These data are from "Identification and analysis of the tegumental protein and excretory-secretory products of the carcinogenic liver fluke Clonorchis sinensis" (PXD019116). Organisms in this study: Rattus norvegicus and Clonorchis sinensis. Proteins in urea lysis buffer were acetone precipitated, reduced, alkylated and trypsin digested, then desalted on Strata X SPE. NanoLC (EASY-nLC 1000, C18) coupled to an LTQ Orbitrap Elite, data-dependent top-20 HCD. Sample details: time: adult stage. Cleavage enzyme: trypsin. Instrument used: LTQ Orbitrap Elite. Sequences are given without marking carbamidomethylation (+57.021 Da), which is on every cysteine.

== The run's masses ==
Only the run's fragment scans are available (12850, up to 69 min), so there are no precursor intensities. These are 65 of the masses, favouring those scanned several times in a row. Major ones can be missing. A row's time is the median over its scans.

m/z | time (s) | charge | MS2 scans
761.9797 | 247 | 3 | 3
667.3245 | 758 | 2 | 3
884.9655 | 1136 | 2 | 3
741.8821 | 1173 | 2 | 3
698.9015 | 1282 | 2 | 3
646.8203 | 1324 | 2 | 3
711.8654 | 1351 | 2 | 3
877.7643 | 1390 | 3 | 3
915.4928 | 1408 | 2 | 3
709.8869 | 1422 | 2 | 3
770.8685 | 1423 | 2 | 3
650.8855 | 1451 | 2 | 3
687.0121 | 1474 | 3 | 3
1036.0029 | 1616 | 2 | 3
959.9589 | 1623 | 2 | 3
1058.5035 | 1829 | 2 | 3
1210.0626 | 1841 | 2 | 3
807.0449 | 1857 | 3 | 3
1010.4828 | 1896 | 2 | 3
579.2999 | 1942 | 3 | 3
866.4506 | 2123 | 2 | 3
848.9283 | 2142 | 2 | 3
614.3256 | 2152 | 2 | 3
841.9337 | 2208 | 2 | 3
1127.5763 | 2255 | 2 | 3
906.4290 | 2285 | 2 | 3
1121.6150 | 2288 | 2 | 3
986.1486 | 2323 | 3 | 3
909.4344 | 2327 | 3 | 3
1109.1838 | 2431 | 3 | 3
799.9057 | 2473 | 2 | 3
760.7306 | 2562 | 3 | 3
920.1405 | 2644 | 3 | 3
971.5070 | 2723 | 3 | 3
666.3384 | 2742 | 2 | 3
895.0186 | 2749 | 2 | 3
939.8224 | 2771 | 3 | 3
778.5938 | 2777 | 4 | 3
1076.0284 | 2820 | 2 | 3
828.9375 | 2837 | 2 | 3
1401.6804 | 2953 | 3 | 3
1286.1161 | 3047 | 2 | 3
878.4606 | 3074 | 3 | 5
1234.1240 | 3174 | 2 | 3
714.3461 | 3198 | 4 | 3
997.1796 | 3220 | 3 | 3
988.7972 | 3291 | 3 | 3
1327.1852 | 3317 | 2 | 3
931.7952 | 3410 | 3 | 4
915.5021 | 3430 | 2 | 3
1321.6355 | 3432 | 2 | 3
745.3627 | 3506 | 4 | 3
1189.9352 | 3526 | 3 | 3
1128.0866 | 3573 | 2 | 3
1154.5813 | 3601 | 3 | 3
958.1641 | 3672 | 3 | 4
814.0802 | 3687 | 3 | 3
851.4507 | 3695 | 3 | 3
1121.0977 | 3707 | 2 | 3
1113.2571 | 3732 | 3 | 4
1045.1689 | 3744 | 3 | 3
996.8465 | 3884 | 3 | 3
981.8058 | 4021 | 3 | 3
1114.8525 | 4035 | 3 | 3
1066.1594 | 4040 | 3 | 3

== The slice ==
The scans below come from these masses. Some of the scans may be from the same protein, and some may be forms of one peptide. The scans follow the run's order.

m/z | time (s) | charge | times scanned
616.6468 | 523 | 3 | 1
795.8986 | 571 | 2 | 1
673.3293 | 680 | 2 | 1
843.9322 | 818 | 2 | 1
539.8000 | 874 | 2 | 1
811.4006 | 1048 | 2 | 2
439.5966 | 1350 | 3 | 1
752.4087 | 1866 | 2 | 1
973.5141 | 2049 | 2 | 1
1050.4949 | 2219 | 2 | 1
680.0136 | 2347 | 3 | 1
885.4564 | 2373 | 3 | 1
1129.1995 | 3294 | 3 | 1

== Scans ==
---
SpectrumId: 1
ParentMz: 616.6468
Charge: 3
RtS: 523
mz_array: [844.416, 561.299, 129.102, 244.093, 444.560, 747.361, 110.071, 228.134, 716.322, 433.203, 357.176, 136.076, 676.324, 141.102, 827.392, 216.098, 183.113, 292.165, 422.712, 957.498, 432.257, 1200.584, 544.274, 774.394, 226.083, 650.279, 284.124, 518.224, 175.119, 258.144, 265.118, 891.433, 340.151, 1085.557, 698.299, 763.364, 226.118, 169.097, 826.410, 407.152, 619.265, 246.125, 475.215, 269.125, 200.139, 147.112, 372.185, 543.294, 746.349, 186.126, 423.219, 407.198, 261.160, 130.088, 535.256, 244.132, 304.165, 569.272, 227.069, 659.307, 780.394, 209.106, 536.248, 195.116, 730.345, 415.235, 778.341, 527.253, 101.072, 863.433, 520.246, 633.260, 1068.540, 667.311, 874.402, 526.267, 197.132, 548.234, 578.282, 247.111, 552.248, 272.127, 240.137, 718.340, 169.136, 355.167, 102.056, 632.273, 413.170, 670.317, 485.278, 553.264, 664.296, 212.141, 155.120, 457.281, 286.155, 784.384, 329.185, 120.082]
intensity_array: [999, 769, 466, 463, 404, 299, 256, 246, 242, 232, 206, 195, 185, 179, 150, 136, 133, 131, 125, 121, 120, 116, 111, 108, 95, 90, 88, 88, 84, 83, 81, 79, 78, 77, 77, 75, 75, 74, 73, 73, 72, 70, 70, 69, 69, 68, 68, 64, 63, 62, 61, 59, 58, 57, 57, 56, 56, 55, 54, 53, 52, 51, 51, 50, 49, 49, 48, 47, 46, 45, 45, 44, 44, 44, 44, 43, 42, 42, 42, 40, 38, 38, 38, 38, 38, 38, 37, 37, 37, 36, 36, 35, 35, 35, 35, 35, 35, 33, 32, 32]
Likeliest peptide: INEYKDQLPADEREK (high, 99%)
Protein: Molecular chaperone DnaK (CLF_104200, G7YNS8)
What each peak is: y1 (147.112), y3 (432.257), y4 (561.299), y5 (676.324), y6 (747.361), y7 (844.416), y7++ (422.712), y8 (957.498), y9 (1085.557), y10 (1200.584), b2 (228.134), b3 (357.176), b4 (520.246), b6 (763.364), y1-H2O (129.102), y1-NH3 (130.088), y2-H2O (258.144), y3-NH3 (415.235), y4-H2O (543.294), y4-NH3 (544.274), y5-NH3 (659.307), y6-NH3 (730.345), y7-H2O (826.410), y7-NH3 (827.392), y9-NH3 (1068.540), b3-NH3 (340.151), b7-NH3 (874.402), b10-NH3++ (578.282), a2 (200.139), a3 (329.185), internal PA-CO (141.102), internal PA (169.097), internal NE-CO (216.098), internal NE-H2O (226.083), internal NE (244.093), internal PAD (284.124), internal YK (292.165), internal KDQ (372.185), Q immonium (101.072), E immonium (102.056), Y immonium (136.076)

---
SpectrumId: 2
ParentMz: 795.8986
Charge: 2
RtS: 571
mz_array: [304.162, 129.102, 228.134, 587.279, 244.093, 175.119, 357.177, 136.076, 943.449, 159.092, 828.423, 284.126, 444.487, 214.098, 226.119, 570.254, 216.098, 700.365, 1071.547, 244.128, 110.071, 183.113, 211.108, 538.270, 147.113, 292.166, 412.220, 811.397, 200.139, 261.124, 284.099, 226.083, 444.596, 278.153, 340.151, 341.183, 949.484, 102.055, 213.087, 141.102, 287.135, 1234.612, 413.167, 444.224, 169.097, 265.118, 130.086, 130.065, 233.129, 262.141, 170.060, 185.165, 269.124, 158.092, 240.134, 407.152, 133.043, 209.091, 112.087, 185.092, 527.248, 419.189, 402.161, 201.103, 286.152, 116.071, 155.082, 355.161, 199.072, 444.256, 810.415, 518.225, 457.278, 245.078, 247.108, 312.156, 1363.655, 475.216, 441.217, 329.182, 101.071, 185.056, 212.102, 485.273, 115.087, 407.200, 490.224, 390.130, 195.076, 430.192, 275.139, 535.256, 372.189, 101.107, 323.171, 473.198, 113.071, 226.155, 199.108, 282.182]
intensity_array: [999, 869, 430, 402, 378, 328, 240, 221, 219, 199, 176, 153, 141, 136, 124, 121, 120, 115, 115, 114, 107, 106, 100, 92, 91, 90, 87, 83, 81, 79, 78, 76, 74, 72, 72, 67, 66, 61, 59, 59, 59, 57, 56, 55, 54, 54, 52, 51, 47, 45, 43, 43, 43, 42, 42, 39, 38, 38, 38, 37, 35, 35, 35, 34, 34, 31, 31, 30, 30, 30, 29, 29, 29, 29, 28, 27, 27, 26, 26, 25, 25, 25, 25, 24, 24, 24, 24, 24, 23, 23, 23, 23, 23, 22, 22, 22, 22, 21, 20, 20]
Against scan 1, the neutral mass is about 257.14 Da lighter. The peaks in common include scan 1's b2 and b3. Shifted by that mass: that scan's y3 to 175.119 (y1 here), y4 to 304.162 (y2 here), y5 to 419.189 (y3 here), y6 to 490.224 (y4 here), y7 to 587.279 (y5 here).
Likeliest peptide: INEYKDQLPADER (high, 99%)
Protein: Molecular chaperone DnaK (CLF_104200, G7YNS8)
What each peak is: y1 (175.119), y2 (304.162), y3 (419.189), y4 (490.224), y5 (587.279), y6 (700.365), y7 (828.423), y8 (943.449), y9 (1071.547), y10 (1234.612), y11 (1363.655), b2 (228.134), b3 (357.177), y1-NH3 (158.092), y2-H2O (286.152), y2-NH3 (287.135), y3-NH3 (402.161), y4-NH3 (473.198), y5-NH3 (570.254), y7-H2O (810.415), y7-NH3 (811.397), b2-NH3 (211.108), b3-NH3 (340.151), a2 (200.139), a3 (329.182), internal PA-CO (141.102), internal PA (169.097), internal NE-CO (216.098), internal NE-H2O (226.083), internal NE (244.093), internal KD (244.128), internal DE (245.078), internal LPA (282.182), internal PAD (284.126), internal YK (292.166), internal KDQ (372.189), internal PADE (413.167), internal KDQL (485.273), internal NEYK (535.256), Q immonium (101.071), K immonium (101.107), E immonium (102.055), R-NH3 immonium (112.087), Y immonium (136.076)

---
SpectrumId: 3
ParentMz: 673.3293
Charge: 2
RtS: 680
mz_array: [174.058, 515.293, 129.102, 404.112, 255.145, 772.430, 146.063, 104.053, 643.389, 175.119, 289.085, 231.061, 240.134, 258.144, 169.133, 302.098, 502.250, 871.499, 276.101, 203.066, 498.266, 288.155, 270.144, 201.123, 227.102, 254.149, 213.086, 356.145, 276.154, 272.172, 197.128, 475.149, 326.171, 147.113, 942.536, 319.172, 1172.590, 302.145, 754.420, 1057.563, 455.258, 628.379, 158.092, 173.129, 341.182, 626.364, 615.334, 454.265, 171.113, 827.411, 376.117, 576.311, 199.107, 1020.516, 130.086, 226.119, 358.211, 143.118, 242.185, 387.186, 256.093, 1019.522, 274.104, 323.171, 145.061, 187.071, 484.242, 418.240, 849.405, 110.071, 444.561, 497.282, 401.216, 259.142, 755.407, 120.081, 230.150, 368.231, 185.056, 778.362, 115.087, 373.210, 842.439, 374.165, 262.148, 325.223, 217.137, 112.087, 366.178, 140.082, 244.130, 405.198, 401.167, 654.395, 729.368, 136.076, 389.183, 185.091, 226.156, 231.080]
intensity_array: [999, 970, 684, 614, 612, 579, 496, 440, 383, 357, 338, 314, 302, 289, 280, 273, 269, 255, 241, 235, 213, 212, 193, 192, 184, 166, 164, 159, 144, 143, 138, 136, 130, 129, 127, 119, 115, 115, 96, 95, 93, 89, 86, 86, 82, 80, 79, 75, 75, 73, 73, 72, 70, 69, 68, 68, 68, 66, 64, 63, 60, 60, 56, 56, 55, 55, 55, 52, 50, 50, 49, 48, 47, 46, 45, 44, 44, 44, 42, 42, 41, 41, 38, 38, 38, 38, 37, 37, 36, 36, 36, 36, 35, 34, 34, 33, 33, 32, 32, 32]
Likeliest peptide: [+42.0106]-MDDAVEKPVGSR (high, 99%)
Protein: Reverse transcriptase domain-containing protein (CLF_105465, G7YPB9)
What each peak is: y1 (175.119), y2 (262.148), y3 (319.172), y4 (418.240), y5 (515.293), y6 (643.389), y7 (772.430), y8 (871.499), y9 (942.536), y10 (1057.563), y11 (1172.590), b1 (174.058), b2 (289.085), b3 (404.112), b4 (475.149), y1-NH3 (158.092), y3-NH3 (302.145), y4-NH3 (401.216), y5-H2O (497.282), y5-NH3 (498.266), y6-NH3 (626.364), y7-H2O (754.420), y7-NH3 (755.407), a1 (146.063), a3 (376.117), internal AV-CO (143.118), internal GS (145.061), internal PV-CO (169.133), internal AV (171.113), internal DA (187.071), internal PV (197.128), internal DD-CO (203.066), internal VGS-H2O (226.119), internal KP (226.156), internal EK-CO (230.150), internal DD (231.061), internal EK-H2O (240.134), internal VGS (244.130), internal PVG (254.149), internal EK (258.144), internal DDA (302.098), internal KPV (325.223), internal PVGS (341.182), internal DDAV (401.167), internal VEKP (454.265), M immonium (104.053), R-NH3 immonium (112.087)

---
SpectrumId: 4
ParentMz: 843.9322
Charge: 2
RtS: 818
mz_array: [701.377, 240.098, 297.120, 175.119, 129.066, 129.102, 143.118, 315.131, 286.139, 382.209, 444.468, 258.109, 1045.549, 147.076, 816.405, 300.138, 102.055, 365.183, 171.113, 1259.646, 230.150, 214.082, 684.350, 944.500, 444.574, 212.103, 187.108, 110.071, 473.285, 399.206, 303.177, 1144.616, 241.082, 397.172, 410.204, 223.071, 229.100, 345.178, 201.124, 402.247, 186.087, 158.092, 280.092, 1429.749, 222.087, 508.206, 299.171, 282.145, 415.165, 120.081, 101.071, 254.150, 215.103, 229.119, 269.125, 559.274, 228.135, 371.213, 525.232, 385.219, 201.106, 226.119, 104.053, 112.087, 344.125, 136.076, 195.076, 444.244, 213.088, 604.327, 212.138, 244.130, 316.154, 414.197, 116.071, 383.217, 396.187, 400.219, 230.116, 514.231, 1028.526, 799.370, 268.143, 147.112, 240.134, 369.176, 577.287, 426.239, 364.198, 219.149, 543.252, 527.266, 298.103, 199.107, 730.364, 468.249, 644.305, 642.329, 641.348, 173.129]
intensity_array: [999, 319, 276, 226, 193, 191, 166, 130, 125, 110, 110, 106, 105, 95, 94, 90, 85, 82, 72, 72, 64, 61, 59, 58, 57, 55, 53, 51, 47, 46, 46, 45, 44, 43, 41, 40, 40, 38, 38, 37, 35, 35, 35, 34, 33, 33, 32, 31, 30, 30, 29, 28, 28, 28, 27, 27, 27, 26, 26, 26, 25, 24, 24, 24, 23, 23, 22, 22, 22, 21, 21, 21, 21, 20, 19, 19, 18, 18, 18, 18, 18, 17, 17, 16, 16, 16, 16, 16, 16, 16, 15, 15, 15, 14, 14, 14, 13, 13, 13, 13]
Likeliest peptide: EQGIDVTKDPMAVQR (high, 99%)
Protein: Molecular chaperone DnaK (CLF_104200, G7YNS8)
What each peak is: y1 (175.119), y2 (303.177), y3 (402.247), y4 (473.285), y5 (604.327), y6 (701.377), y7 (816.405), y8 (944.500), y9 (1045.549), y10 (1144.616), y11 (1259.646), y13 (1429.749), b2 (258.109), b3 (315.131), y1-NH3 (158.092), y3-NH3 (385.219), y6-NH3 (684.350), y9-NH3 (1028.526), b2-H2O (240.098), b2-NH3 (241.082), b3-H2O (297.120), b3-NH3 (298.103), b4-H2O (410.204), b5-H2O (525.232), a1 (102.055), a2 (230.116), internal GI-CO (143.118), internal GI (171.113), internal VT-CO (173.129), internal QG (186.087), internal DV-CO (187.108), internal PM-CO (201.106), internal VT (201.124), internal TK-H2O (212.138), internal DP (213.088), internal DV (215.103), internal VQ (228.135), internal PM (229.100), internal ID (229.119), internal TK (230.150), internal KD (244.130), internal GID (286.139), internal QGI (299.171), internal PMA (300.138), internal DPM (344.125), internal TKD (345.178), internal PMAV (399.206), internal QGID (414.197), internal DPMA (415.165), internal DVTK (444.244), internal PMAVQ (527.266), Q immonium (101.071), M immonium (104.053), R-NH3 immonium (112.087)

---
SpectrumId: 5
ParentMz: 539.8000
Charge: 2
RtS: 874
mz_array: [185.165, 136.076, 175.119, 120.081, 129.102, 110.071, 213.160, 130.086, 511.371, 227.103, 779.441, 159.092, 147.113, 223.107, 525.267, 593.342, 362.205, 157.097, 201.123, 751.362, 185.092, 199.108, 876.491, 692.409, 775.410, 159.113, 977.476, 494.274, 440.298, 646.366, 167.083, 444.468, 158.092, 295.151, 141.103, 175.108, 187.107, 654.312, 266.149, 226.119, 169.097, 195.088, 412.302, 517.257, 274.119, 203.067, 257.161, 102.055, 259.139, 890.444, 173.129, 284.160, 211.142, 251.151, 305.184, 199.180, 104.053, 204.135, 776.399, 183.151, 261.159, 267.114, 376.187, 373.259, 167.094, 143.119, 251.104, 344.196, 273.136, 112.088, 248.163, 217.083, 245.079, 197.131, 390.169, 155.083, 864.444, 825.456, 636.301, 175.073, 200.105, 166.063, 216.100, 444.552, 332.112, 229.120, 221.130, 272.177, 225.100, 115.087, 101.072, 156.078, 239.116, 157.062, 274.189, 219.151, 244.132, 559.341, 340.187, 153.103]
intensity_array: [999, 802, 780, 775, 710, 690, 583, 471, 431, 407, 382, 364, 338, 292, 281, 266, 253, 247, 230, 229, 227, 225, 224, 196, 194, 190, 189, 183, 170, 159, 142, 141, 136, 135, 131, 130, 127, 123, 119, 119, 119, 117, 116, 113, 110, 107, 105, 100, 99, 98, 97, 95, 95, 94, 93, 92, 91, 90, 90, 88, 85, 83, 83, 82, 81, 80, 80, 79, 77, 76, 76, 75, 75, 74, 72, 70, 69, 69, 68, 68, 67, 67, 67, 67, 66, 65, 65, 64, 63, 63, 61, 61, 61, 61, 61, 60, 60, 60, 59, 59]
Likeliest peptide: TTPSVVAFTR (fairly high, 95%)
Protein: Molecular chaperone DnaK (CLF_104200, G7YNS8)
What each peak is: y1 (175.119), y4 (494.274), y5 (593.342), y6 (692.409), y7 (779.441), y8 (876.491), y1-NH3 (158.092), y2-NH3 (259.139), b2-H2O (185.092), a2 (175.108), R-NH3 immonium (112.088), F immonium (120.081)

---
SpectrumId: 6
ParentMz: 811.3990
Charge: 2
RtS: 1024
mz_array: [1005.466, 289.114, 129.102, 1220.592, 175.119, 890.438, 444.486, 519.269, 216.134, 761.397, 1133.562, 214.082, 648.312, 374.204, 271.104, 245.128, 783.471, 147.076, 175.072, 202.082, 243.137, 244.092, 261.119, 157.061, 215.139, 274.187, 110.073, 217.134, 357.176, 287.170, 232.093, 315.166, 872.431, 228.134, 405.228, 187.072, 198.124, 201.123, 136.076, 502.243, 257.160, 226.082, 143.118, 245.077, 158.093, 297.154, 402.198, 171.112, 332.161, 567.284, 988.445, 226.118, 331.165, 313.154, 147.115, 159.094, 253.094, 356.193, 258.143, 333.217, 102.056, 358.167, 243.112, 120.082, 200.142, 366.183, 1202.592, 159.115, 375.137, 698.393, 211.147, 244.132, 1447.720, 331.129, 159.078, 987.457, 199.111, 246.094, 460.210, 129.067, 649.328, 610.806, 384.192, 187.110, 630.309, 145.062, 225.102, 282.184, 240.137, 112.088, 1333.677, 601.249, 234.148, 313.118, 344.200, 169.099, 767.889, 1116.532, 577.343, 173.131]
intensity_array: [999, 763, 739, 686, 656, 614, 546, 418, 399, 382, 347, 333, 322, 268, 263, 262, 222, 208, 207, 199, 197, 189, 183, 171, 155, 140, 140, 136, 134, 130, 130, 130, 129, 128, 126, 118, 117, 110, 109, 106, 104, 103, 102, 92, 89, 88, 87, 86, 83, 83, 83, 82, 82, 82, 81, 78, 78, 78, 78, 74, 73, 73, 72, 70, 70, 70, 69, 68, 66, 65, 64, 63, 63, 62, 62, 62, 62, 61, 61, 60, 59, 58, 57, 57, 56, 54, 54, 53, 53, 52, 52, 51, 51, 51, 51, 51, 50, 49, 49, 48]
Likeliest peptide: SSGGLSKDEIENMVR (high, 99%)
Protein: Molecular chaperone DnaK (CLF_104200, G7YNS8)
What each peak is: y1 (175.119), y2 (274.187), y3 (405.228), y4 (519.269), y5 (648.312), y6 (761.397), y7 (890.438), y8 (1005.466), y9 (1133.562), y9++ (567.284), y10 (1220.592), y10++ (610.806), y11 (1333.677), y13 (1447.720), b2 (175.072), b3 (232.093), b4 (289.114), b5 (402.198), y1-NH3 (158.093), y2-NH3 (257.160), y4-NH3 (502.243), y7-H2O (872.431), y8-H2O (987.457), y8-NH3 (988.445), y9-NH3 (1116.532), y10-H2O (1202.592), b2-H2O (157.061), b3-H2O (214.082), b4-H2O (271.104), b5-H2O (384.192), b8-NH3++ (358.167), a2 (147.076), a4 (261.119), a5 (374.204), internal GL-CO (143.118), internal SG (145.062), internal GL (171.112), internal SK-H2O (198.124), internal LS (201.123), internal SGG (202.082), internal SK (216.134), internal EN-H2O (226.082), internal GGL (228.134), internal EN (244.092), internal DE (245.077), internal GLS (258.143), internal SGGL (315.166), internal IEN (357.176), E immonium (102.056), R-NH3 immonium (112.088)

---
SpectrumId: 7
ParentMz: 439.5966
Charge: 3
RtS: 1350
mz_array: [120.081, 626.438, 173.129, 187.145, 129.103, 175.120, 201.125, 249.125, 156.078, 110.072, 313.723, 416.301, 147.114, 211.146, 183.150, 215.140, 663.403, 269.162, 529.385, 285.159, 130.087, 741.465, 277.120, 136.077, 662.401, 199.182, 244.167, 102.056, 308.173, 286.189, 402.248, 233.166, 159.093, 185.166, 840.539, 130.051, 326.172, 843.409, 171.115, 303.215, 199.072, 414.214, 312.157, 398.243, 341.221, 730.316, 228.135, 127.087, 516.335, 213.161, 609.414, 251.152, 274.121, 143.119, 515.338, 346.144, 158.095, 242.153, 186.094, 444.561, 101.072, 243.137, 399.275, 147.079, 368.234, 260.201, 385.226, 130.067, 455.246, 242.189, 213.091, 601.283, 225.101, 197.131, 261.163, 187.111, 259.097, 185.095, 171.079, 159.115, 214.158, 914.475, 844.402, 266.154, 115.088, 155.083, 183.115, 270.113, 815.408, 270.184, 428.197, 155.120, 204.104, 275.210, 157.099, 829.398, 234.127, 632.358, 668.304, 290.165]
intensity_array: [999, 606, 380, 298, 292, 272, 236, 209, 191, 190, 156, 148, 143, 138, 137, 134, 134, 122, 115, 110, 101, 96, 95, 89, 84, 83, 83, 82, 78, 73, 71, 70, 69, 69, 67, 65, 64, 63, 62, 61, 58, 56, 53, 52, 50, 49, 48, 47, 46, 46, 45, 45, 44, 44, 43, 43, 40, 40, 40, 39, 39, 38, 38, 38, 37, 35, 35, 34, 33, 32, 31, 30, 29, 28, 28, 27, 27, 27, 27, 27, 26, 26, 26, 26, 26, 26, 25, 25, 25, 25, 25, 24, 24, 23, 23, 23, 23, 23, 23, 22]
Likeliest peptide: FESLVDPLIKR (high, 99%)
Protein: Molecular chaperone DnaK (CLF_104200, G7YNS8)
What each peak is: y1 (175.120), y2 (303.215), y3 (416.301), y4 (529.385), y5 (626.438), y5++ (313.723), y6 (741.465), y7 (840.539), b2 (277.120), y1-NH3 (158.095), y2-NH3 (286.189), y3-NH3 (399.275), y5-NH3 (609.414), b3-H2O (346.144), a2 (249.125), internal VDP (312.157), internal DPL (326.172), E immonium (102.056), F immonium (120.081)

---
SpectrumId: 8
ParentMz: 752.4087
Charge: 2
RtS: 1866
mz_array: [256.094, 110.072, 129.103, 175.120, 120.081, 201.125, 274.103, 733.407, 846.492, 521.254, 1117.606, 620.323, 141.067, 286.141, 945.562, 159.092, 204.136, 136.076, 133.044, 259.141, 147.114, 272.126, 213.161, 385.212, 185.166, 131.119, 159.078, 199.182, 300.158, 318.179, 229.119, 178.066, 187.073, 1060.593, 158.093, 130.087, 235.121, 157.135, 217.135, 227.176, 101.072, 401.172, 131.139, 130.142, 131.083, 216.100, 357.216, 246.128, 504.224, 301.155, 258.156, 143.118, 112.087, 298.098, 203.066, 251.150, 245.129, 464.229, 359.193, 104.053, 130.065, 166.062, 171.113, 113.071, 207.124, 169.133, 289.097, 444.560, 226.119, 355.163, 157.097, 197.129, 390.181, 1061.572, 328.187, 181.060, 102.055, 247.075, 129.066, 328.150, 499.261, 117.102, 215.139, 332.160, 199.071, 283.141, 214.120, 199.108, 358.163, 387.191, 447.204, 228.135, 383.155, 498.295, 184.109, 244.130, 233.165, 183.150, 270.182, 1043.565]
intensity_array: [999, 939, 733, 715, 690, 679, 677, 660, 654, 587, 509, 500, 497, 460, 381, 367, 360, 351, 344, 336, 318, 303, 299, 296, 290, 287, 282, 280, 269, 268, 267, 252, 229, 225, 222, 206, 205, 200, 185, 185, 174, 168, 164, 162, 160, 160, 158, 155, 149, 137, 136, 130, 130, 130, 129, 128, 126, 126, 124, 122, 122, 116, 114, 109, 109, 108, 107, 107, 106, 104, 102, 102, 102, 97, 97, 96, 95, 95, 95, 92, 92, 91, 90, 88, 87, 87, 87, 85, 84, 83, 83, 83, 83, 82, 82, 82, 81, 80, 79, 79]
Likeliest peptide: ASDLGDVILVGGMTR (high, 99%)
Protein: Molecular chaperone DnaK (CLF_104200, G7YNS8)
What each peak is: y1 (175.120), y4 (464.229), y5 (521.254), y6 (620.323), y7 (733.407), y8 (846.492), y9 (945.562), y10 (1060.593), y11 (1117.606), b2 (159.078), b3 (274.103), b4 (387.191), y1-NH3 (158.093), y2-H2O (258.156), y2-NH3 (259.141), y3-NH3 (390.181), y4-NH3 (447.204), y5-NH3 (504.224), y10-NH3 (1043.565), b2-H2O (141.067), b3-H2O (256.094), a2 (131.083), a4 (359.193), internal VGG (214.120), internal LVG (270.182), internal GDV (272.126), internal DLG (286.141), internal DVI (328.187), internal LGDV (385.212), internal DLGD (401.172), M immonium (104.053), R-NH3 immonium (112.087)

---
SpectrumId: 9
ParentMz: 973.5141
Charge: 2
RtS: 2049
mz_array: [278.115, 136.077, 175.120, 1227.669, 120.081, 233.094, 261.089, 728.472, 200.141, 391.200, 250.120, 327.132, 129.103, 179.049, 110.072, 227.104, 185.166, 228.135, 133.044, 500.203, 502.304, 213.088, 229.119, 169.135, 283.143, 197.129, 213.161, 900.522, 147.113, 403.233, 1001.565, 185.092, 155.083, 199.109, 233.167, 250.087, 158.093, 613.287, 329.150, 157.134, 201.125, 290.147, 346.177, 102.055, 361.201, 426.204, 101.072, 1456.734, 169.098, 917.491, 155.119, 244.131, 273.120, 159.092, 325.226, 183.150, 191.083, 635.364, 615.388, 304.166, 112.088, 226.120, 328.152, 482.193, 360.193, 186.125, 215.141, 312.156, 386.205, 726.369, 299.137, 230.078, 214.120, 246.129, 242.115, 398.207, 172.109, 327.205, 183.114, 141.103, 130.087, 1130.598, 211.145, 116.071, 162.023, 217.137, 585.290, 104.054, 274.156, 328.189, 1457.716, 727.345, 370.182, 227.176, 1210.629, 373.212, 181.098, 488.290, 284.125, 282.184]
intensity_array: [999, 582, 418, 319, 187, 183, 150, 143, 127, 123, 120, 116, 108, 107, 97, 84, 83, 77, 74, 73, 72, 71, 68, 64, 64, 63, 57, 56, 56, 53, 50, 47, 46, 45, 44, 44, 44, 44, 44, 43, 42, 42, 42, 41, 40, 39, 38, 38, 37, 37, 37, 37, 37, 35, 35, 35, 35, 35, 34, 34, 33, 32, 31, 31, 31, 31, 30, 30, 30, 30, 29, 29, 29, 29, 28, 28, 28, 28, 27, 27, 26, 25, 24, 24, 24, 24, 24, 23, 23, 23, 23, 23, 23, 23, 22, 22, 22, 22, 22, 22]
Likeliest peptide: YNIVNDPETGDLIVLDR (high, 99%)
Protein: Uncharacterized protein (CSKR_112385, A0A8T1MWQ1)
What each peak is: y1 (175.120), y2 (290.147), y3 (403.233), y4 (502.304), y5 (615.388), y6 (728.472), y8 (900.522), y9 (1001.565), y11 (1227.669), y13 (1456.734), b2 (278.115), b3 (391.200), y1-NH3 (158.093), y2-NH3 (273.120), y3-NH3 (386.205), y11-NH3 (1210.629), b2-NH3 (261.089), a2 (250.120), internal DP-CO (185.092), internal IV-CO (185.166), internal VN-CO (186.125), internal PE-CO (199.109), internal NI-CO (200.141), internal DL-CO (201.125), internal DP (213.088), internal IV (213.161), internal VN (214.120), internal PE (227.104), internal LI (227.176), internal NI (228.135), internal DL (229.119), internal ND (230.078), internal NDP (327.132), internal NIV (327.205), internal PET (328.152), internal VLD (328.189), internal VND (329.150), internal VNDP (426.204), internal PETGD (500.203), internal PETGDL (613.287), E immonium (102.055), R-NH3 immonium (112.088), Y immonium (136.077)

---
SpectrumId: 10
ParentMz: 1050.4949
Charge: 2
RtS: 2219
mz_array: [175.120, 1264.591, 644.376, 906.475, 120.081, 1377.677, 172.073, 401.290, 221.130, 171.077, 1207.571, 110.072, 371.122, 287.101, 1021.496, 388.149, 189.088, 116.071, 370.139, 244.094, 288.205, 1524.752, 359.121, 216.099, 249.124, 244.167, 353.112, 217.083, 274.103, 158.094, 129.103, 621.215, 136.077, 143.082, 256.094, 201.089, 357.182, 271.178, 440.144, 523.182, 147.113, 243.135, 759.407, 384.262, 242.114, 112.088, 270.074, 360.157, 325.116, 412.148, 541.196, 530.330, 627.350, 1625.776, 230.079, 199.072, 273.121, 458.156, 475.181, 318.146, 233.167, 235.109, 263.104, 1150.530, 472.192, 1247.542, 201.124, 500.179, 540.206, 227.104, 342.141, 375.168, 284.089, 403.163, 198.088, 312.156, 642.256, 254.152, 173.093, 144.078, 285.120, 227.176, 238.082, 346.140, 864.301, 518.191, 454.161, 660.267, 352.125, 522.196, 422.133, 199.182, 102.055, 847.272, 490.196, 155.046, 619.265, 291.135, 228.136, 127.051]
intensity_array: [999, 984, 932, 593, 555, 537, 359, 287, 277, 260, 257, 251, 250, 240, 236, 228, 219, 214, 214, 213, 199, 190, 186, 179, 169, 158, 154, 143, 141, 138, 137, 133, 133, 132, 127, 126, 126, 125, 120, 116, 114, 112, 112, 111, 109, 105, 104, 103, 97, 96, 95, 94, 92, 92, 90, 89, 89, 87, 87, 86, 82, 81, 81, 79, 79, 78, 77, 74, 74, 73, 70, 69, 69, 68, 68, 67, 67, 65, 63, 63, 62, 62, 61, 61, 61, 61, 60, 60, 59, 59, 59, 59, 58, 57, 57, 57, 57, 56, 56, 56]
Likeliest peptide: STNGDTFLGGEDFDNELLR (high, 99%)
Protein: Molecular chaperone DnaK (CLF_104200, G7YNS8)
What each peak is: y1 (175.120), y2 (288.205), y3 (401.290), y4 (530.330), y5 (644.376), y6 (759.407), y7 (906.475), y8 (1021.496), y9 (1150.530), y10 (1207.571), y11 (1264.591), y12 (1377.677), y13 (1524.752), y14 (1625.776), b2 (189.088), b4 (360.157), b5 (475.181), y1-NH3 (158.094), y2-NH3 (271.178), y3-NH3 (384.262), y5-NH3 (627.350), b2-H2O (171.077), b3-H2O (285.120), b4-H2O (342.141), b5-NH3 (458.156), internal NG-CO (144.078), internal NG (172.073), internal TN-H2O (198.088), internal DT-H2O (199.072), internal LL-CO (199.182), internal TN (216.099), internal DT (217.083), internal TF-CO (221.130), internal LL (227.176), internal LGG (228.136), internal DN (230.079), internal DF-CO (235.109), internal EL (243.135), internal NE (244.094), internal TF (249.124), internal GDT-H2O (256.094), internal DF (263.104), internal TNG (273.121), internal GDT (274.103), internal NGD (287.101), internal NEL (357.182), internal DNE (359.121), internal TNGD (388.149), E immonium (102.055), R-NH3 immonium (112.088), F immonium (120.081)

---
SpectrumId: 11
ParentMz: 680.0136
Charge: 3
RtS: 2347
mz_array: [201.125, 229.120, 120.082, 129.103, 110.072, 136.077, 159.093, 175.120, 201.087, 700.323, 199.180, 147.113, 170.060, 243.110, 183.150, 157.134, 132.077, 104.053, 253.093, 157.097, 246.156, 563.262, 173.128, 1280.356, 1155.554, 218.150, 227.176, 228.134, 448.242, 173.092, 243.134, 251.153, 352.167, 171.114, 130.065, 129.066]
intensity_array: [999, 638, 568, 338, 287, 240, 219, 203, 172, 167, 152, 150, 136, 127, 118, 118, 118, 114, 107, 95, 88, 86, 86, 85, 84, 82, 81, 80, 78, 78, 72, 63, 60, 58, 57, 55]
Likeliest peptide: DLVEAINQAEGVVHDTEAK (fairly high, 90%)
Protein: Molecular chaperone DnaK (CLF_104200, G7YNS8)
What each peak is: y1 (147.113), y2 (218.150), y4 (448.242), y5 (563.262), y6 (700.323), y11 (1155.554), b2 (229.120), y1-H2O (129.103), a2 (201.125), internal GV (157.097), internal EA-CO (173.092), internal EA (201.087), internal IN (228.134), internal NQ (243.110), internal HD (253.093), H immonium (110.072)

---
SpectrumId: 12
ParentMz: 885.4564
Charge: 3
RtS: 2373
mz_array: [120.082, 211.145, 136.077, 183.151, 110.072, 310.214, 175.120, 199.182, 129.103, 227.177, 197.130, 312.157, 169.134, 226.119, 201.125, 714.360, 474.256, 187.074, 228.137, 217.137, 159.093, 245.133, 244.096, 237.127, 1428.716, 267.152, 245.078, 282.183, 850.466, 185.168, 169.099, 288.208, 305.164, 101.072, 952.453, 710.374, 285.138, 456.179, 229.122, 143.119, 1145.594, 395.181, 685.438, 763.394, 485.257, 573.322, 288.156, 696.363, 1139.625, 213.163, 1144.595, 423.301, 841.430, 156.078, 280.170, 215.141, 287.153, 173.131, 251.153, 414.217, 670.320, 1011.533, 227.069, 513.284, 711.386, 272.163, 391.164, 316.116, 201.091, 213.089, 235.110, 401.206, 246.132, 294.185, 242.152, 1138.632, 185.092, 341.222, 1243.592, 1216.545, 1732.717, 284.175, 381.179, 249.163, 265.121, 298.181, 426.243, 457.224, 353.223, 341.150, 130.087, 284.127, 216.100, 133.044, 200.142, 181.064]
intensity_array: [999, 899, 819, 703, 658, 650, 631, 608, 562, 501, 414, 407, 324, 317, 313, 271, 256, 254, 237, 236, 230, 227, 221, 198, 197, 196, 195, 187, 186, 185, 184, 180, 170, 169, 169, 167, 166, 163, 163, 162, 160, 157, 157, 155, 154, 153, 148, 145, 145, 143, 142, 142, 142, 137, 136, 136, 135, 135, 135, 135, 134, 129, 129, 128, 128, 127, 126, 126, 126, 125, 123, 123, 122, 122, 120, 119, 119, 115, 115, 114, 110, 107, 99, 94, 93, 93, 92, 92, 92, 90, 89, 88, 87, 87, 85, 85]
Likeliest peptide: ADEDFPIVIQPPADGTLYHVPAMR with an M+2 precursor (medium, 75%)
Protein: Uncharacterized protein (CSKR_112385, A0A8T1MWQ1), if the peptide is right
What each peak is: y1 (175.120), y4 (474.256), y5 (573.322), y6 (710.374), y10 (1144.595), y13++ (714.360), b2 (187.074), b3 (316.116), y4-NH3 (457.224), y8-NH3++ (485.257), internal ADG (244.096), internal GTL (272.163), internal PAD (284.127), internal PIV (310.214), internal PADG (341.150), internal VIQ (341.222), internal PPAD (381.179), internal LYH (414.217), internal PIVI (423.301), internal LYHV (513.284), Q immonium (101.072), H immonium (110.072), F immonium (120.082), Y immonium (136.077), y10 isotope (1145.594)

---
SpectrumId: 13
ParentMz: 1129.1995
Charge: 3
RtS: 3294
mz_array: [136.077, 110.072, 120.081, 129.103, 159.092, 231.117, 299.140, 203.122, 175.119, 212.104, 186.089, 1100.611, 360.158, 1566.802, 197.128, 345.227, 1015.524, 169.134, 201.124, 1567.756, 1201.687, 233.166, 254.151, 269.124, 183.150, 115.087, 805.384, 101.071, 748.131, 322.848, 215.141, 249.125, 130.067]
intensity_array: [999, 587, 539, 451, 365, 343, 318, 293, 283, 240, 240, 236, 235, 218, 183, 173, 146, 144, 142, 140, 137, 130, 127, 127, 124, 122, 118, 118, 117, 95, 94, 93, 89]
Likeliest peptide: unknown

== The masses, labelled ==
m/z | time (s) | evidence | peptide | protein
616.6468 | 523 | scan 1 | INEYKDQLPADEREK | Molecular chaperone DnaK (G7YNS8)
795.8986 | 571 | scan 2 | INEYKDQLPADER | Molecular chaperone DnaK (G7YNS8)
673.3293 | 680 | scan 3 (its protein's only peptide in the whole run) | [+42.0106]-MDDAVEKPVGSR | Reverse transcriptase domain-containing protein (G7YPB9) (rests on one peptide)
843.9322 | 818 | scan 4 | EQGIDVTKDPMAVQR | Molecular chaperone DnaK (G7YNS8)
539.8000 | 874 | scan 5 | TTPSVVAFTR | Molecular chaperone DnaK (G7YNS8)
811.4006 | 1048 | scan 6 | SSGGLSKDEIENMVR | Molecular chaperone DnaK (G7YNS8)
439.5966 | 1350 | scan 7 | FESLVDPLIKR | Molecular chaperone DnaK (G7YNS8)
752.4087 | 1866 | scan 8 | ASDLGDVILVGGMTR | Molecular chaperone DnaK (G7YNS8)
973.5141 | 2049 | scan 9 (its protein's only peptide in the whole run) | YNIVNDPETGDLIVLDR | Uncharacterized protein (A0A8T1MWQ1) (rests on one peptide)
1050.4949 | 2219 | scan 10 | STNGDTFLGGEDFDNELLR | Molecular chaperone DnaK (G7YNS8)
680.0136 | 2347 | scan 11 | DLVEAINQAEGVVHDTEAK | Molecular chaperone DnaK (G7YNS8)
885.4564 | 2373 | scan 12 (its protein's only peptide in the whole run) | ADEDFPIVIQPPADGTLYHVPAMR with an M+2 precursor (uncertain) | Uncharacterized protein (A0A8T1MWQ1), if the peptide is right (rests on one peptide)
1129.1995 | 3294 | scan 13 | unknown | -

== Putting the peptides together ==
- Scans 1, 2, 4, 5, 6, 7, 8, 10 and 11: 9 peptides of Molecular chaperone DnaK (CLF_104200, G7YNS8). These scans cover residues 40-49, 232-250, 259-273, 317-327, 343-357, 515-529 and 543-576 of its 714 residues.